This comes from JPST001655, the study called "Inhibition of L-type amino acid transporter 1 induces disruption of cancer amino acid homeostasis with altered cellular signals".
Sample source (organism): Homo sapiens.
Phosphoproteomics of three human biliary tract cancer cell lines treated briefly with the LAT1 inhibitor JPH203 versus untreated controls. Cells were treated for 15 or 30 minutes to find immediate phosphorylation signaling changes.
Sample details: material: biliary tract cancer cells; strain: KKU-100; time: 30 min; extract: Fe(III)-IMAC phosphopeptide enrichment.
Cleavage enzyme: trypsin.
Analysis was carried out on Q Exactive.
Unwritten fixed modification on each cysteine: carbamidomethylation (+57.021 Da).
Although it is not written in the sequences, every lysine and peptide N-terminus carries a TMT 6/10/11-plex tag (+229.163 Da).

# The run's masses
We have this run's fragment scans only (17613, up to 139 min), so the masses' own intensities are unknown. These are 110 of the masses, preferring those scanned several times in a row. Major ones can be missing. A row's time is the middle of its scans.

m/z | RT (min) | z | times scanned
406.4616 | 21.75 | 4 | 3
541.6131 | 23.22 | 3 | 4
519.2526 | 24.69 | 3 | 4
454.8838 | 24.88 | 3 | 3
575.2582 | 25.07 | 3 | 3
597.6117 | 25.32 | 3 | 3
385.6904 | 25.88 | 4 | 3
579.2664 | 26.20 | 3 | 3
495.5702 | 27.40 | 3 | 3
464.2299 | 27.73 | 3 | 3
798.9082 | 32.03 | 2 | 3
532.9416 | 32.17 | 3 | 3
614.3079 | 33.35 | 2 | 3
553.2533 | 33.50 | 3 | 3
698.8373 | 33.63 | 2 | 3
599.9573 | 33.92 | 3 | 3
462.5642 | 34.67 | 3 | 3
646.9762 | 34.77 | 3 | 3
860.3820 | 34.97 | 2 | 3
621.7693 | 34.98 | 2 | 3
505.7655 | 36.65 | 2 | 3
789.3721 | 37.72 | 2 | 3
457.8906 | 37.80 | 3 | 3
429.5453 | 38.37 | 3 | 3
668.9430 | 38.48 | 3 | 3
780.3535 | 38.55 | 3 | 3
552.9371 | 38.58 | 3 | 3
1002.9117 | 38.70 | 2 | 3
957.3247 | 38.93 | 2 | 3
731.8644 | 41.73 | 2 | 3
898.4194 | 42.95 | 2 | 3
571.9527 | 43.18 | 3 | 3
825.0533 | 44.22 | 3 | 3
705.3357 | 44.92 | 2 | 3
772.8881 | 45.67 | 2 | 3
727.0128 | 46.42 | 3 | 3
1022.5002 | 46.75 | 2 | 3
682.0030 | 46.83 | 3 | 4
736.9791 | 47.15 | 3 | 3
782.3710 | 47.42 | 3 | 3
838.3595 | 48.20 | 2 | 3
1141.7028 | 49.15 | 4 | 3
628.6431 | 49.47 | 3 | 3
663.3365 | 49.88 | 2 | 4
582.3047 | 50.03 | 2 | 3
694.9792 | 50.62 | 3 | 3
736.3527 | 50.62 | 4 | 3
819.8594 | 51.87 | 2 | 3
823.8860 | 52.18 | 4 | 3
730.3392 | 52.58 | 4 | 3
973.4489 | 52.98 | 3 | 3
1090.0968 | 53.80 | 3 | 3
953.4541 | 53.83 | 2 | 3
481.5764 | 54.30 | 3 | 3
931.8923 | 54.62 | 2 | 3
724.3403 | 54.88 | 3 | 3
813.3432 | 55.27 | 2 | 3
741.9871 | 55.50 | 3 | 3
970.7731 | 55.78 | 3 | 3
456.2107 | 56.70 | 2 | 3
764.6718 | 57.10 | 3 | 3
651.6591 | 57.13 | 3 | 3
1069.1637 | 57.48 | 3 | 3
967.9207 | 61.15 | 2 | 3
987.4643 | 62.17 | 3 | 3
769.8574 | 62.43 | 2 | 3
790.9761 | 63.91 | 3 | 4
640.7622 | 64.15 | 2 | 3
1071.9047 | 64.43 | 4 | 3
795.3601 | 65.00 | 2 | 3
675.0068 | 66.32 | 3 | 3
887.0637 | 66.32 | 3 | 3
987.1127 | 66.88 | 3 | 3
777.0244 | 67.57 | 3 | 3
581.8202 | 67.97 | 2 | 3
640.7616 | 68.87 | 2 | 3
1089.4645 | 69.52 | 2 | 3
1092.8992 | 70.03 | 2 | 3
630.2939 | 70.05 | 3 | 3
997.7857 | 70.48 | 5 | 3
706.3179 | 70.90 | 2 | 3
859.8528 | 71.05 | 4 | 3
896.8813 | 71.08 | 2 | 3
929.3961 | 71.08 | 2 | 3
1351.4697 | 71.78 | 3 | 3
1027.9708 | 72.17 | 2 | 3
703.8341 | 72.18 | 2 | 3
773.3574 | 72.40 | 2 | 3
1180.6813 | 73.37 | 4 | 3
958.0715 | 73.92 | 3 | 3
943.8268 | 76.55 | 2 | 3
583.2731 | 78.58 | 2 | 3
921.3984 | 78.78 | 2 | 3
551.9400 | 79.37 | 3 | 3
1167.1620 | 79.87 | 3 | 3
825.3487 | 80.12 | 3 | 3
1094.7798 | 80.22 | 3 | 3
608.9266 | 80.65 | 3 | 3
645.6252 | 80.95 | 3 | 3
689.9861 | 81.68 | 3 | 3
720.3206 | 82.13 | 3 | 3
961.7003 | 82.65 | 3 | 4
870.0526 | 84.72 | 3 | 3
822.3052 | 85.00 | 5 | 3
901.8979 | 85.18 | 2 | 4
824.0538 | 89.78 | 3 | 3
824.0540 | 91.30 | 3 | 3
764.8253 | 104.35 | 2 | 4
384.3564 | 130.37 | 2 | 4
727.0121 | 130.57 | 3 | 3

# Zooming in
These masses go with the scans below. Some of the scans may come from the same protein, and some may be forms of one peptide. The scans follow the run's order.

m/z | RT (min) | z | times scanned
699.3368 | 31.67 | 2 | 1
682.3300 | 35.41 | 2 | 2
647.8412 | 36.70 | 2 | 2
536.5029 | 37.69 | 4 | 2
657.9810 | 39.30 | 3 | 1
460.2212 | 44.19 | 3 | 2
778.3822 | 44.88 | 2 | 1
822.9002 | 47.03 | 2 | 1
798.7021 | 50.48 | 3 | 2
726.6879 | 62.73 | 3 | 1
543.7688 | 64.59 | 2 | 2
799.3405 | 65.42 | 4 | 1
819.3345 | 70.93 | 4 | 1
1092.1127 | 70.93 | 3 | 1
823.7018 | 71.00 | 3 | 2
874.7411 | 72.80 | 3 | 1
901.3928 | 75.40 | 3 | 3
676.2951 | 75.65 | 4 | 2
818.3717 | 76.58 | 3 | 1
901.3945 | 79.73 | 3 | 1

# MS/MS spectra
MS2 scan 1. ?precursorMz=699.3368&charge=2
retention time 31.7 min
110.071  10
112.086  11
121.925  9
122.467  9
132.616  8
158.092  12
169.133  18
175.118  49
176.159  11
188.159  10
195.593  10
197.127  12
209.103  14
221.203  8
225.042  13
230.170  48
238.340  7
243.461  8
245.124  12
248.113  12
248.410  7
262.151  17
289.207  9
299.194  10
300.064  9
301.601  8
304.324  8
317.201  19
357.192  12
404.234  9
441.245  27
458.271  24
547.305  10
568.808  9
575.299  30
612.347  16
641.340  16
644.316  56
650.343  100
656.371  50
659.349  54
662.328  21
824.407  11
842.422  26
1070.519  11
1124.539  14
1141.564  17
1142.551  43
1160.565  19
Top hit: SSGNS(+79.97)PTPVSR
Confidence: 0.90
Other candidates: SSGNSPT(+79.97)PVSR [0.10]
The site of the modification is ambiguous.
Annotation under the best match:
112.09  imm R-NH3
158.09  y1-NH3
169.13  PV-CO internal
175.12  y1
197.13  PV internal
230.17  tag ion
245.12  y2-NH3
262.15  y2
289.21  a1
317.20  b1
404.23  b2
441.25  y4-NH3
458.27  y4
547.31  a4
575.30  b4
644.32  b5-H3PO4
650.34  prec-H3PO4++
656.37  y6
842.42  b7-H3PO4

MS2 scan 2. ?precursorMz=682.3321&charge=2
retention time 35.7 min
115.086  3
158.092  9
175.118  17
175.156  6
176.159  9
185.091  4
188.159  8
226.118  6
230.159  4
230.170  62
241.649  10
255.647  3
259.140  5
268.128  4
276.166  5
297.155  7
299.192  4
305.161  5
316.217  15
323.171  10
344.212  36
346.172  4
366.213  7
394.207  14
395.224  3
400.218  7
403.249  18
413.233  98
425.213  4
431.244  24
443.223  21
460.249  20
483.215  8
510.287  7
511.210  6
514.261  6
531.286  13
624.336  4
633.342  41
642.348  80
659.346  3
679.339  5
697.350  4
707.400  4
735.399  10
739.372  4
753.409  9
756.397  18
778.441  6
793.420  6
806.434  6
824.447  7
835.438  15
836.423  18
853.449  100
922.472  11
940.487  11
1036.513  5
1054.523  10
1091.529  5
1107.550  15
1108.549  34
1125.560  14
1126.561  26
Top hit: NS(+79.97)PPQAPSTR
Confidence: 0.99
Annotation:
158.09  y1-NH3
175.12  y1
185.09  PS internal
226.12  PQ internal
230.17  tag ion
259.14  y2-NH3
276.17  y2
297.16  PQA internal
316.22  a1
323.17  PPQ internal
344.21  b1
346.17  y3-NH3
394.21  PPQA internal
413.23  b2-H3PO4
443.22  y4-NH3
460.25  y4
483.22  a2
510.29  b3-H3PO4
511.21  b2
514.26  y5-NH3
531.29  y5
633.34  prec-H3PO4++
659.35  y6
735.40  b5-H3PO4
739.37  y7-NH3
756.40  y7
806.43  b6-H3PO4
835.44  y8-H2O
836.42  y8-NH3
853.45  y8
922.47  y9-H3PO4

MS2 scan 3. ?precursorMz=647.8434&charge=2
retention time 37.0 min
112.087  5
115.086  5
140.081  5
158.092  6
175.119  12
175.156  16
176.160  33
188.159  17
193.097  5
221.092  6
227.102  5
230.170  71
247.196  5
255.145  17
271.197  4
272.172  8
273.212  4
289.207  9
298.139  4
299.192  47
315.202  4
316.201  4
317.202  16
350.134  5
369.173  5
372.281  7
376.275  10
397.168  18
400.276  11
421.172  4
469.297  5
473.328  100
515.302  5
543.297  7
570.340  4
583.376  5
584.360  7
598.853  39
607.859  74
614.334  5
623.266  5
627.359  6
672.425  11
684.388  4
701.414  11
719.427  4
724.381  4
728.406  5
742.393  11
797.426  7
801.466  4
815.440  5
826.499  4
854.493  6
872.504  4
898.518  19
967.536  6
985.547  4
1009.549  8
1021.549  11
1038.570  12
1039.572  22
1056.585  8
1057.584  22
Top hit: S(+79.97)PEAQPK
Confidence: 0.99
Annotation:
230.17  tag ion
298.14  PEA internal
369.17  a1
376.28  y1
397.17  b1
473.33  y2
583.38  y3-H2O
584.36  y3-NH3
598.85  prec-H3PO4++
623.27  b3
672.43  y4
724.38  b5-H3PO4
801.47  y5
898.52  y6

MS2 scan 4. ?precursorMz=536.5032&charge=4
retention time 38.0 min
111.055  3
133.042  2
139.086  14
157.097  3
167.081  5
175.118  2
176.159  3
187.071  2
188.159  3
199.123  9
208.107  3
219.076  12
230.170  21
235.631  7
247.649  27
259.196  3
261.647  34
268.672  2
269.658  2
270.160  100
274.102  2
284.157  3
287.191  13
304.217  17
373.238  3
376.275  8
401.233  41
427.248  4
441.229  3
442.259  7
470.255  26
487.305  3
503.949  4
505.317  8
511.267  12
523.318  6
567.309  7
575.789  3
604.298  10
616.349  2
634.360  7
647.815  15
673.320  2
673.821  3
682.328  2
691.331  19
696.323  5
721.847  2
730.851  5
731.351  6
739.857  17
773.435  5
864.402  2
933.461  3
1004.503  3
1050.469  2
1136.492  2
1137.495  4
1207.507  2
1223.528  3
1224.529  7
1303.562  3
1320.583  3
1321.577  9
Top hit: GNS(+79.97)PPSSGEACREEK
Confidence: 0.99
Annotation:
133.04  imm C(cam)
230.17  tag ion
259.20  a1
274.10  SGE internal
287.19  b1
373.24  a2
376.28  y1
401.23  b2
470.26  b3-H3PO4
487.31  y2-H2O
505.32  y2
511.27  y6++
567.31  b4-H3PO4
575.79  y7++
604.30  y8++
616.35  y3-H2O
634.36  y3
647.82  y9++
682.33  y10-H2O++
691.33  y10++
730.85  y11-H2O++
731.35  y11-H2O++ iso1
739.86  y11++
773.44  y4-NH3
933.46  y5-NH3
1004.50  y6-NH3

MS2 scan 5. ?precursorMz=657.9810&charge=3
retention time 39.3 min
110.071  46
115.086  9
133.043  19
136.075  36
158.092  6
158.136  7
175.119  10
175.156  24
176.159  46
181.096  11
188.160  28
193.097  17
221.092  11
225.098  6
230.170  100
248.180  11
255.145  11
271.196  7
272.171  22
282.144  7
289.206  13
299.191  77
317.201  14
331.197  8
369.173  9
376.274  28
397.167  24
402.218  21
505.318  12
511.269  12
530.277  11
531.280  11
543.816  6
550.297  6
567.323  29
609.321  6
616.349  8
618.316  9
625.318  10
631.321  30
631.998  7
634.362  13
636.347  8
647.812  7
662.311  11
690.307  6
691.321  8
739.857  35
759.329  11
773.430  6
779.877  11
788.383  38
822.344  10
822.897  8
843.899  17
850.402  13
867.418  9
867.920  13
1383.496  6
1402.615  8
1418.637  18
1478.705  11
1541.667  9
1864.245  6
Compared with scan 4, this peptide measures about 171.06 Da lighter. The peaks in common include scan 4's y1, y2, y3, y6++, y9++ and y11++.
Top hit: S(+79.97)PPSSGEACREEK
Confidence: 0.99
Annotation:
133.04  imm C(cam)
230.17  tag ion
282.14  PPS internal
369.17  a1
376.27  y1
397.17  b1
505.32  y2
511.27  y6++
616.35  y3-H2O
625.32  prec-H3PO4+++
634.36  y3
647.81  y9++
739.86  y11++
773.43  y4-NH3
779.88  y12-NH3++
788.38  y12++
1478.71  y11

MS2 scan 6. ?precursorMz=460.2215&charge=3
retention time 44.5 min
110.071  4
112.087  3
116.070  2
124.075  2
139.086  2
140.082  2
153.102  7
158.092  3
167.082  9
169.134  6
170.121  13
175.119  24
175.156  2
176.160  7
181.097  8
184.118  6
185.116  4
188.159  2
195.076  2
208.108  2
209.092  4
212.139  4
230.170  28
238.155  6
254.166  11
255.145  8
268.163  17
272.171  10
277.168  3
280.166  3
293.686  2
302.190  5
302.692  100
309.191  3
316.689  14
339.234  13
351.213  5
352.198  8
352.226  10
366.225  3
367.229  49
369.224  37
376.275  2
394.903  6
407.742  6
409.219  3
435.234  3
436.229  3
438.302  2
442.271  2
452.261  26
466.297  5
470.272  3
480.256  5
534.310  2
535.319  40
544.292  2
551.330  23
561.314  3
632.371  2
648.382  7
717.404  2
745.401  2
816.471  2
Top hit: HVS(+79.97)PVT(+79.97)PPR
Confidence: 0.99
Annotation:
110.07  imm H
112.09  imm R-NH3
158.09  y1-NH3
175.12  y1
184.12  b1++
185.12  y3++
230.17  tag ion
255.15  y2-NH3
268.16  b3-H3PO4++
272.17  y2
316.69  b4-H3PO4++
339.23  a1
351.21  y3-H2O
352.20  y3-NH3
366.23  b5-H3PO4++
367.23  b1
369.22  y3
438.30  a2
452.26  y4-H3PO4
466.30  b2
535.32  b3-H3PO4
551.33  y5-H3PO4
632.37  b4-H3PO4
648.38  y6-H3PO4

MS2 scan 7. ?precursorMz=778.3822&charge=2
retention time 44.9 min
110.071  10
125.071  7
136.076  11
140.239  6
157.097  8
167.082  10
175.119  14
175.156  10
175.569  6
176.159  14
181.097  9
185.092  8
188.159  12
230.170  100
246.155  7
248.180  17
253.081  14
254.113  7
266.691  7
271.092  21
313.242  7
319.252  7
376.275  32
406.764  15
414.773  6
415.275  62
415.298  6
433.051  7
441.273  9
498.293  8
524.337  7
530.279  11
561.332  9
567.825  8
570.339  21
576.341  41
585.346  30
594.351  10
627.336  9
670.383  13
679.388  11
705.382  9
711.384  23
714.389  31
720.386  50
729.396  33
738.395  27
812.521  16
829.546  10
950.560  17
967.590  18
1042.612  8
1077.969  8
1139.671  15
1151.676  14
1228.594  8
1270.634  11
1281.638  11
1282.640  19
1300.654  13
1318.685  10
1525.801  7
Top hit: none found

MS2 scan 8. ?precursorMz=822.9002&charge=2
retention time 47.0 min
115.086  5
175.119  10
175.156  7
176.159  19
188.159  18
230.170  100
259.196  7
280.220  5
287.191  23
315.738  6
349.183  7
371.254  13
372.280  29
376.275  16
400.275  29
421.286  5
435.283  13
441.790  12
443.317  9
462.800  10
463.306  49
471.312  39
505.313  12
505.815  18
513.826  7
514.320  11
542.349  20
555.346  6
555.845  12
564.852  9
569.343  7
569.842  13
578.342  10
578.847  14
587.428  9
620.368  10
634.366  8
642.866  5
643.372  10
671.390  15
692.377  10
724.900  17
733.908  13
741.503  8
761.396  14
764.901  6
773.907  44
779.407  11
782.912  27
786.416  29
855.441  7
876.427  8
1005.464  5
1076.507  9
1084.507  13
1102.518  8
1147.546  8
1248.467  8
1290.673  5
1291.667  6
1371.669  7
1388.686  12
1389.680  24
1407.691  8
Top hit: GLAAEDS(+79.97)GGDSK
Confidence: 0.99
Annotation:
230.17  tag ion
259.20  a1
287.19  b1
372.28  a2
376.28  y1
400.28  b2
443.32  a3
463.31  y2
471.31  b3
542.35  b4
671.39  b5
692.38  y5
761.40  y6-H3PO4
773.91  prec-H3PO4++
786.42  b6
855.44  b7-H3PO4
876.43  y7-H3PO4
1005.46  y8-H3PO4
1076.51  y9-H3PO4
1084.51  b10-H3PO4
1147.55  y10-H3PO4

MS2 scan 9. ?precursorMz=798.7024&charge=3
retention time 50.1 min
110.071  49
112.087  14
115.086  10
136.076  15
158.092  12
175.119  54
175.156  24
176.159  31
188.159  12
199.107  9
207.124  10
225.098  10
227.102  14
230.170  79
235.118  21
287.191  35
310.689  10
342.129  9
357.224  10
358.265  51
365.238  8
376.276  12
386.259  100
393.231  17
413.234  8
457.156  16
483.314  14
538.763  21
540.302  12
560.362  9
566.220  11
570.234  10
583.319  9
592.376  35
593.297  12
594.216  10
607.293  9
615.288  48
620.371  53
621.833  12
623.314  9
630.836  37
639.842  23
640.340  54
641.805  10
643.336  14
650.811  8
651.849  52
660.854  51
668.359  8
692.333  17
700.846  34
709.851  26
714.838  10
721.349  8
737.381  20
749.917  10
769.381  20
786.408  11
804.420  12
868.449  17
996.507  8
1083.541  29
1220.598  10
Top hit: GVPHPEDDHSQVEGPES(+79.97)LR
Confidence: 0.99
Annotation:
110.07  imm H
112.09  imm R-NH3
158.09  y1-NH3
175.12  y1
199.11  PE-CO internal
207.12  PH-CO internal
225.10  HS internal
227.10  PE internal
230.17  tag ion
235.12  PH internal
287.19  b1
310.69  b4++
342.13  PED internal
357.22  y3-H3PO4
358.27  a2
386.26  b2
457.16  PEDD internal
483.31  b3
538.76  b8++
583.32  y5-H3PO4
592.38  a4
594.22  PEDDH internal
607.29  b9++
620.37  b4
640.34  y6-H3PO4
641.81  b10-H2O++
650.81  b10++
714.84  b11++
769.38  y7-H3PO4
868.45  y8-H3PO4
996.51  y9-H3PO4
1083.54  y10-H3PO4
1220.60  y11-H3PO4

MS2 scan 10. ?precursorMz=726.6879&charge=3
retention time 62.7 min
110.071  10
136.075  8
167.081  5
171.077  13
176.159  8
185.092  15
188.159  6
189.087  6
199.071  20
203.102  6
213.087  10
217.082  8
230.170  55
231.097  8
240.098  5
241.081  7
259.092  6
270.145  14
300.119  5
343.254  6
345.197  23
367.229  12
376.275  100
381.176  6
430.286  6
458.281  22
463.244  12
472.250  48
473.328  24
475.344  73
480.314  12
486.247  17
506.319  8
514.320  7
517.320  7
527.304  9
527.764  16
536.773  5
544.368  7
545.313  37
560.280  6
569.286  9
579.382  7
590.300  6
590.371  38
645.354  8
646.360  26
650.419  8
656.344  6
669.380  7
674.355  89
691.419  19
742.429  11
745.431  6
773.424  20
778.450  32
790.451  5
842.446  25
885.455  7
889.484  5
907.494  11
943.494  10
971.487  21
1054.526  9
Top hit: DLSEVS(+79.97)ETTESTDVK
Confidence: 0.98
Annotation:
171.08  ST-H2O internal
185.09  TT-H2O internal
189.09  ST internal
199.07  SE-H2O internal
203.10  TT internal
213.09  ET-H2O internal
217.08  SE internal
230.17  tag ion
231.10  ET internal
345.20  b1
376.28  y1
430.29  a2
458.28  b2
475.34  y2
517.32  a3
527.30  b3-H2O
545.31  b3
590.37  y3
646.36  a4
656.34  b4-H2O
674.36  b4
691.42  y4
745.43  a5
773.42  b5
778.45  y5
842.45  b6-H3PO4
889.48  y6-H2O
907.49  y6
971.49  b7-H3PO4

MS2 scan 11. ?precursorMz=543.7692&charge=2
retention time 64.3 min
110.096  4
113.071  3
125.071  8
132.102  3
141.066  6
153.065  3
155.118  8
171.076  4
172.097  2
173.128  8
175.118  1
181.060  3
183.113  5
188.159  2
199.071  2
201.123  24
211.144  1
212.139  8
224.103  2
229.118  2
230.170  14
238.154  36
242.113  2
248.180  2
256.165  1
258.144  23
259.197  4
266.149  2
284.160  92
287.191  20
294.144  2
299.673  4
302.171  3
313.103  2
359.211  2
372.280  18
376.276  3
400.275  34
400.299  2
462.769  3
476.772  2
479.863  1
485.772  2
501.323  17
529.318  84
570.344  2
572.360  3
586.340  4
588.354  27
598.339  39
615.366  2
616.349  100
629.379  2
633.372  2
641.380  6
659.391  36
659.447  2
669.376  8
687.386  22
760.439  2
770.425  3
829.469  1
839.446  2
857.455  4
Top hit: GLESATS(+79.97)L
Confidence: 0.85
Other candidates: GLESAT(+79.97)SL [0.15]
The site of the modification is ambiguous.
Annotation under the best match:
132.10  y1
201.12  y2-H3PO4
230.17  tag ion
259.20  a1
287.19  b1
302.17  y3-H3PO4
372.28  a2
400.28  b2
501.32  a3
529.32  b3
588.35  a4
598.34  b4-H2O
616.35  b4
659.39  a5
669.38  b5-H2O
687.39  b5
770.43  b6-H2O
857.46  b7-H3PO4

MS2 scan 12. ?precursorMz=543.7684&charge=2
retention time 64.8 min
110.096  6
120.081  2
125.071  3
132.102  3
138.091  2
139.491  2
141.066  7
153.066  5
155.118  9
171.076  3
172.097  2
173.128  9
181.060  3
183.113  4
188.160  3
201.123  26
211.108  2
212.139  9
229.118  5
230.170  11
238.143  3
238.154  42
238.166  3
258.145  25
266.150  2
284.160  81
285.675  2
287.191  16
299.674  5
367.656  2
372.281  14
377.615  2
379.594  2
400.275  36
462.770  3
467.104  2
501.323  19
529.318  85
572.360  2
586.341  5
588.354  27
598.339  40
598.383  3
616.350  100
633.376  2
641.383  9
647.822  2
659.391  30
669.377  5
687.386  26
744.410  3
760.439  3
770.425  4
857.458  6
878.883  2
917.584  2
Same precursor as scan 11. The peaks in common include scan 11's b1, b2, b3, b4, b5 and y1.
Top hit: GLESATS(+79.97)L
Confidence: 0.85
Other candidates: GLESAT(+79.97)SL [0.15]
The site of the modification is ambiguous.
Annotation under the best match:
132.10  y1
201.12  y2-H3PO4
230.17  tag ion
287.19  b1
372.28  a2
400.28  b2
501.32  a3
529.32  b3
588.35  a4
598.34  b4-H2O
616.35  b4
659.39  a5
669.38  b5-H2O
687.39  b5
770.43  b6-H2O
857.46  b7-H3PO4

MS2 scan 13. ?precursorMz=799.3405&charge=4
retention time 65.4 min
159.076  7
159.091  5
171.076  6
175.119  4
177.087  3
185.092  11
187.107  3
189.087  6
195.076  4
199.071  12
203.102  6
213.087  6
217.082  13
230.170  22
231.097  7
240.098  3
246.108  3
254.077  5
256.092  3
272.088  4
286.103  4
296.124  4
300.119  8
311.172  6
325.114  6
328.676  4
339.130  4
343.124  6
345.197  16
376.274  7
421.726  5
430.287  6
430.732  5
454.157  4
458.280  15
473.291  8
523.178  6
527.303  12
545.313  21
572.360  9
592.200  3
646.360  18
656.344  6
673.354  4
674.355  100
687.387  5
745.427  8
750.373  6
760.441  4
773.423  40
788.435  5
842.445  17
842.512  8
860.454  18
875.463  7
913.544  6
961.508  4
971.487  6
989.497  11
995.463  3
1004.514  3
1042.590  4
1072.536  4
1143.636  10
Top hit: unknown

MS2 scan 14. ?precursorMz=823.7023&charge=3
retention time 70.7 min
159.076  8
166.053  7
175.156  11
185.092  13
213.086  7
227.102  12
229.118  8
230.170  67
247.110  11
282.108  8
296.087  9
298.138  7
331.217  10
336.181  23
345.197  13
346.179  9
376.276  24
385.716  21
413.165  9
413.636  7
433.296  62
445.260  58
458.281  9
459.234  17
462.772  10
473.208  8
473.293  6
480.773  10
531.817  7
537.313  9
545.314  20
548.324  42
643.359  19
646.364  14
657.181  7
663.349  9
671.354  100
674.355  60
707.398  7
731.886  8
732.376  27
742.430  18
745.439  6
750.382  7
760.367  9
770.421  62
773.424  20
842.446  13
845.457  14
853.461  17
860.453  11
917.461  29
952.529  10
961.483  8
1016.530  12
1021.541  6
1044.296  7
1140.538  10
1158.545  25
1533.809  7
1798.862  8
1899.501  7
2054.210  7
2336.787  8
Top hit: TNPEVM(+15.99)VVES(+79.97)DLS(+79.97)DDGK
Confidence: 0.99
Annotation:
227.10  PE internal
229.12  EV internal
230.17  tag ion
247.11  VM(+15.99) internal
331.22  b1
346.18  VM(+15.99)V internal
376.28  y1
433.30  y2
445.26  b2
473.21  PEVM(+15.99) internal
548.32  y3
643.36  a4
663.35  y4
671.35  b4
732.38  y5-H3PO4
742.43  a5
770.42  b5
845.46  y6-H3PO4
853.46  b6-CH4SO
917.46  b6
952.53  b7-CH4SO
1016.53  b7

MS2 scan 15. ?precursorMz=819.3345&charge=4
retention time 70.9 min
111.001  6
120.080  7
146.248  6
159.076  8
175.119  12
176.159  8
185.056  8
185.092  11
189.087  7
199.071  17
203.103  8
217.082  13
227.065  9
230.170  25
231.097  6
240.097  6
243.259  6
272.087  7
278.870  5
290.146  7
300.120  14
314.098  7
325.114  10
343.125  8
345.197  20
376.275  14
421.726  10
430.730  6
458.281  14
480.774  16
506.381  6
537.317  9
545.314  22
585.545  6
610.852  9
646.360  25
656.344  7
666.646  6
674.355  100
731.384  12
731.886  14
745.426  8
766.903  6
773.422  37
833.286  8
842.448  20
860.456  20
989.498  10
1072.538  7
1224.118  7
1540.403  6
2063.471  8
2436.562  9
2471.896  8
Top hit: DLSEVSET(+79.97)TES(+79.97)TDVKDSSEASDS(+79.97)AS
Confidence: 0.10
Other candidates: DLSEVSET(+79.97)TES(+79.97)TDVKDSSEAS(+79.97)DSAS [0.10]; DLSEVSET(+79.97)TES(+79.97)TDVKDSS(+79.97)EASDSAS [0.05]; DLSEVSET(+79.97)TES(+79.97)TDVKDS(+79.97)SEASDSAS [0.05]
The site of the modification is ambiguous.
Annotation under the best match:
159.08  y2-H2O
230.17  tag ion
345.20  b1
458.28  b2
545.31  b3
646.36  a4
656.34  b4-H2O
674.36  b4
745.43  a5
773.42  b5
842.45  b6-H2O
860.46  b6
989.50  b7
1072.54  b8-H3PO4

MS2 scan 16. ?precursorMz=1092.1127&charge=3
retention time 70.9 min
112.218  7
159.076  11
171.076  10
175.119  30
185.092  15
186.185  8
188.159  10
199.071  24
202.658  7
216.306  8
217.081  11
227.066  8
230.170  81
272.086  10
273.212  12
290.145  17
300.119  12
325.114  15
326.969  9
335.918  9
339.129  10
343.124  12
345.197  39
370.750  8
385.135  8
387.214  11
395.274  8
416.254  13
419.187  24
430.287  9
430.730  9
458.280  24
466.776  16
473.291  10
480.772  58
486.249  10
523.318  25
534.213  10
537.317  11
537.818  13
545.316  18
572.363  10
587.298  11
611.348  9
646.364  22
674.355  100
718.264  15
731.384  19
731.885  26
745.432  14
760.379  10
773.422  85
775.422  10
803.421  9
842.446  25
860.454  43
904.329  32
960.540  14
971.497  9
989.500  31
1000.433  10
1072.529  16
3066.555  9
Top hit: DLSEVSET(+79.97)TES(+79.97)TDVKDSSEAS(+79.97)DSAS
Confidence: 0.15
Other candidates: DLSEVSET(+79.97)TES(+79.97)TDVKDSSEASDS(+79.97)AS [0.15]; DLSEVSET(+79.97)TES(+79.97)TDVKDSS(+79.97)EASDSAS [0.10]; DLSEVSET(+79.97)TES(+79.97)TDVKDS(+79.97)SEASDSAS [0.10]
The site of the modification is ambiguous.
Annotation under the best match:
159.08  y2-H2O
230.17  tag ion
345.20  b1
430.29  a2
458.28  b2
545.32  b3
572.36  DVK internal
646.36  a4
674.36  b4
745.43  a5
773.42  b5
842.45  b6-H2O
860.45  b6
971.50  b7-H2O
989.50  b7
1072.53  b8-H3PO4

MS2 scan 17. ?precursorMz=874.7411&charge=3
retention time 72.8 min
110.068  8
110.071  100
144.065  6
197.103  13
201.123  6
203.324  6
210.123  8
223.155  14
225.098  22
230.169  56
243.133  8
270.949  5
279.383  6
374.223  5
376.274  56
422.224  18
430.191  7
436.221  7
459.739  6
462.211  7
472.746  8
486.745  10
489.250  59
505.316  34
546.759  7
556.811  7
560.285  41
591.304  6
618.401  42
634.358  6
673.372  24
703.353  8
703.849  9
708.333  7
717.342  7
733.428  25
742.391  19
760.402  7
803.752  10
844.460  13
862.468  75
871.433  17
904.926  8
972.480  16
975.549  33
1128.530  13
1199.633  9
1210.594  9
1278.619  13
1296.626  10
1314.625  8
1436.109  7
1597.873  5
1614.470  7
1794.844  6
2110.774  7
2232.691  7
Top hit: GSDALSET(+79.97)SS(+79.97)VSHIEDLEK
Confidence: 0.25
Other candidates: GSDALS(+79.97)ETSS(+79.97)VSHIEDLEK [0.25]; GSDALSET(+79.97)S(+79.97)SVSHIEDLEK [0.20]; GSDALS(+79.97)ETS(+79.97)SVSHIEDLEK [0.15]
The site of the modification is ambiguous.
Annotation under the best match:
110.07  imm H
197.10  SH-CO internal
201.12  LS internal
225.10  SH internal
230.17  tag ion
243.13  IE internal
374.22  b2
376.27  y1
489.25  b3
505.32  y2
556.81  y7++
560.29  b4
618.40  y3
673.37  b5
733.43  y4
742.39  b6-H2O
760.40  b6
844.46  y5-H2O
862.47  y5
871.43  b7-H2O
972.48  b8-H3PO4
975.55  y6
1199.63  y8

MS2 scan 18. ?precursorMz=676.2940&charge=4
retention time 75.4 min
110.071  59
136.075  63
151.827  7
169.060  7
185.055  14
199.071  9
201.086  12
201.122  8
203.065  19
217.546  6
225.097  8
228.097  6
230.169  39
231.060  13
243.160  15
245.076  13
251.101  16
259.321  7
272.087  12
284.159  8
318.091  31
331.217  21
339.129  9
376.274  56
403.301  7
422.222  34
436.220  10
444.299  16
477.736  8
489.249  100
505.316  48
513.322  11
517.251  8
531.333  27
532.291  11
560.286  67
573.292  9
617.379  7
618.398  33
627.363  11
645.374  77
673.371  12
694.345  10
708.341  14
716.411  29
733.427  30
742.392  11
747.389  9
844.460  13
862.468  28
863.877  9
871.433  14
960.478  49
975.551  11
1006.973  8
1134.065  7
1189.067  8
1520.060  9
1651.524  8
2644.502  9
Top hit: GSDALS(+79.97)ETS(+79.97)S(+79.97)VSHIEDLEK
Confidence: 0.25
Other candidates: GSDALS(+79.97)ETSS(+79.97)VS(+79.97)HIEDLEK [0.20]; GSDALS(+79.97)ETS(+79.97)SVS(+79.97)HIEDLEK [0.20]; GSDALS(+79.97)ET(+79.97)SS(+79.97)VSHIEDLEK [0.10]
The site of the modification is ambiguous.
Annotation under the best match:
110.07  imm H
185.06  SD-H2O internal
203.07  SD internal
225.10  SH internal
230.17  tag ion
245.08  ED internal
376.27  y1
489.25  b3
505.32  y2
532.29  a4
560.29  b4
618.40  y3
645.37  a5
673.37  b5
733.43  y4
742.39  b6-H3PO4
844.46  y5-H2O
862.47  y5
871.43  b7-H3PO4
975.55  y6

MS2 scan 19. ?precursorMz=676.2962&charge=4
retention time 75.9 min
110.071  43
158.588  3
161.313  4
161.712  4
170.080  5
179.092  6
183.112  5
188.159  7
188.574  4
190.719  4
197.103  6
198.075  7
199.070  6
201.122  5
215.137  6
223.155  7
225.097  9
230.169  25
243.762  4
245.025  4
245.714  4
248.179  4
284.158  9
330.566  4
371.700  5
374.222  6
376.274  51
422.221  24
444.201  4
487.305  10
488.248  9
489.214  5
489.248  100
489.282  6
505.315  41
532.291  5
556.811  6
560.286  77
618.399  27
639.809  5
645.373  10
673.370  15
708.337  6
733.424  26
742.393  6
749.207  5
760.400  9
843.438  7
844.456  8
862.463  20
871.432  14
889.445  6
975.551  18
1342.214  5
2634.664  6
Top hit: GSDALSETS(+79.97)S(+79.97)VS(+79.97)HIEDLEK
Confidence: 0.35
Other candidates: GSDALSET(+79.97)S(+79.97)S(+79.97)VSHIEDLEK [0.30]; GSDALSET(+79.97)S(+79.97)SVS(+79.97)HIEDLEK [0.15]; GSDALSET(+79.97)SS(+79.97)VS(+79.97)HIEDLEK [0.10]
The site of the modification is ambiguous.
Annotation under the best match:
110.07  imm H
183.11  LS-H2O internal
201.12  LS internal
230.17  tag ion
374.22  b2
376.27  y1
487.31  y2-H2O
489.25  b3
505.32  y2
532.29  a4
556.81  y7++
560.29  b4
618.40  y3
645.37  a5
673.37  b5
733.42  y4
742.39  b6-H2O
760.40  b6
844.46  y5-H2O
862.46  y5
871.43  b7-H2O
889.45  b7
975.55  y6

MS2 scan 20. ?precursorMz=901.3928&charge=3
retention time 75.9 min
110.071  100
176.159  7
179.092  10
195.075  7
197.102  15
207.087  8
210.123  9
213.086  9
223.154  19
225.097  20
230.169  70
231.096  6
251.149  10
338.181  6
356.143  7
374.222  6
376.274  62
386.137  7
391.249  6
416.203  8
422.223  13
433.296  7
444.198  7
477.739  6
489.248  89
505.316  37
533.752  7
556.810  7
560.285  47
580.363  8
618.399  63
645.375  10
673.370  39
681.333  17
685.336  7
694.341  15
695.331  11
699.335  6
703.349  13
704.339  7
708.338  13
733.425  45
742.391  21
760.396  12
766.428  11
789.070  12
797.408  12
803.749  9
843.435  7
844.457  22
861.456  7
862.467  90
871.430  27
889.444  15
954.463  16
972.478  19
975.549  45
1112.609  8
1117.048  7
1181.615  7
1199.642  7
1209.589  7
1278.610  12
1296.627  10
Top hit: GSDALSET(+79.97)S(+79.97)S(+79.97)VSHIEDLEK
Confidence: 0.75
Other candidates: GSDALSETS(+79.97)S(+79.97)VS(+79.97)HIEDLEK [0.05]; GSDALSET(+79.97)SS(+79.97)VS(+79.97)HIEDLEK [0.05]; GSDALSET(+79.97)S(+79.97)SVS(+79.97)HIEDLEK [0.05]
The site of the modification is ambiguous.
Annotation under the best match:
110.07  imm H
197.10  SH-CO internal
207.09  SH-H2O internal
223.15  HI-CO internal
225.10  SH internal
230.17  tag ion
251.15  HI internal
338.18  SHI internal
374.22  b2
376.27  y1
489.25  b3
505.32  y2
556.81  y7++
560.29  b4
618.40  y3
645.38  a5
673.37  b5
733.43  y4
742.39  b6-H2O
760.40  b6
844.46  y5-H2O
862.47  y5
871.43  b7-H2O
889.44  b7
972.48  b8-H3PO4
975.55  y6
1112.61  y7
1199.64  y8

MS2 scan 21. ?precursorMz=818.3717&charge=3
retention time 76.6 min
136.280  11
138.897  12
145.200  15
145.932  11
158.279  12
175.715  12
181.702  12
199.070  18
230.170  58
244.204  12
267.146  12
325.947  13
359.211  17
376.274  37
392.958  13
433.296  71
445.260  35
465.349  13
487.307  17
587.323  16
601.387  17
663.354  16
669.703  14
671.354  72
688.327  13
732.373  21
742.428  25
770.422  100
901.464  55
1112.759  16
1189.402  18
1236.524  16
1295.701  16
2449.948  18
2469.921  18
Against scan 14, the neutral mass is about 15.99 Da lighter. Recurring here: that scan's b2, b4, b5, y1, y2 and y4. Shifted by that mass: scan 14's b6 to 901.46.
Top hit: TNPEVMVVES(+79.97)DLS(+79.97)DDGK
Confidence: 0.99
Annotation:
230.17  tag ion
376.27  y1
433.30  y2
445.26  b2
663.35  y4
671.35  b4
732.37  y5-H3PO4
742.43  a5
770.42  b5
901.46  b6

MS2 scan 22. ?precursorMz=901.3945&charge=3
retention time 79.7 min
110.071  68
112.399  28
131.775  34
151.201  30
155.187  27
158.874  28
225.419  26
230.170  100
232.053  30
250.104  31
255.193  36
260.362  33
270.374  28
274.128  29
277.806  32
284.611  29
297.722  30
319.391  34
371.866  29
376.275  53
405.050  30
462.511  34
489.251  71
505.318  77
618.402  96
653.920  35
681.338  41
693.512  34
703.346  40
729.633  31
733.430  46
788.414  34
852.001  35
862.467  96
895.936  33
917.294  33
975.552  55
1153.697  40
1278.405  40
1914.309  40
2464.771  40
Top hit: GSDALS(+79.97)ET(+79.97)SSVS(+79.97)HIEDLEK
Confidence: 0.20
Other candidates: GSDALS(+79.97)ETS(+79.97)SVS(+79.97)HIEDLEK [0.15]; GSDALS(+79.97)ETSS(+79.97)VS(+79.97)HIEDLEK [0.15]; GSDALS(+79.97)ET(+79.97)SS(+79.97)VSHIEDLEK [0.10]
The site of the modification is ambiguous.
Annotation under the best match:
110.07  imm H
230.17  tag ion
376.28  y1
489.25  b3
505.32  y2
618.40  y3
681.34  y9-NH3++
733.43  y4
862.47  y5
975.55  y6

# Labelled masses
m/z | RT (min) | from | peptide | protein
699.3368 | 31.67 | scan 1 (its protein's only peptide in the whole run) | SSGNS(+79.97)PTPVSR (site uncertain) | BAG4 (rests on one peptide)
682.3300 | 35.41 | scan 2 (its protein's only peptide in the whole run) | NS(+79.97)PPQAPSTR | STK11IP (rests on one peptide)
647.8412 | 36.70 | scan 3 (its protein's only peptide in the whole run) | S(+79.97)PEAQPK | ADAR (rests on one peptide)
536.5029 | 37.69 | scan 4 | GNS(+79.97)PPSSGEACREEK | NAA10
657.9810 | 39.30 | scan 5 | S(+79.97)PPSSGEACREEK | NAA10
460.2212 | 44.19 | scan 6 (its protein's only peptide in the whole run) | HVS(+79.97)PVT(+79.97)PPR | ADAM9 (rests on one peptide)
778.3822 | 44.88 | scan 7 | not assigned | -
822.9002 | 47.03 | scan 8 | GLAAEDS(+79.97)GGDSK | NAA10
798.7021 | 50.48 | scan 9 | GVPHPEDDHSQVEGPES(+79.97)LR | PDXDC1
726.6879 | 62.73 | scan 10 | DLSEVS(+79.97)ETTESTDVK | NAA10
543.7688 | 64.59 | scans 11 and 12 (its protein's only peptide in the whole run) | GLESATS(+79.97)L (site uncertain) | RNASEH2A (rests on one peptide)
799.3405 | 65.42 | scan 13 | not assigned | -
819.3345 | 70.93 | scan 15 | DLSEVSET(+79.97)TES(+79.97)TDVKDSSEASDS(+79.97)AS (only a guess) | NAA10, if the peptide is right
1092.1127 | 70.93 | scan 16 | DLSEVSET(+79.97)TES(+79.97)TDVKDSSEAS(+79.97)DSAS (only a guess) | NAA10, if the peptide is right
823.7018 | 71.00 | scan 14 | TNPEVM(+15.99)VVES(+79.97)DLS(+79.97)DDGK | CDCA7L
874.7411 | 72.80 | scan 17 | GSDALSET(+79.97)SS(+79.97)VSHIEDLEK (site uncertain) | PDXDC1
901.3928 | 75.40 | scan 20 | GSDALSET(+79.97)S(+79.97)S(+79.97)VSHIEDLEK (site uncertain) | PDXDC1
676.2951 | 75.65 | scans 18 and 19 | GSDALSETS(+79.97)S(+79.97)VS(+79.97)HIEDLEK (site uncertain) | PDXDC1
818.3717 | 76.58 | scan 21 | TNPEVMVVES(+79.97)DLS(+79.97)DDGK | CDCA7L
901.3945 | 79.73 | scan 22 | GSDALS(+79.97)ET(+79.97)SSVS(+79.97)HIEDLEK (only a guess) | PDXDC1, if the peptide is right

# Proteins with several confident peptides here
- Scans 4, 5, 8 and 10: 4 peptides of N-alpha-acetyltransferase 10 (NAA10, P41227). These scans cover residues 184-225 of its 235 residues. Scans 15 and 16 may belong here too.
- Scans 9, 17, 19 and 20: 2 peptides of Pyridoxal-dependent decarboxylase domain-containing protein 1 (PDXDC1, Q6P996). These scans cover residues 713-731 and 770-788 of its 788 residues. Scans 18 and 22 may belong here too.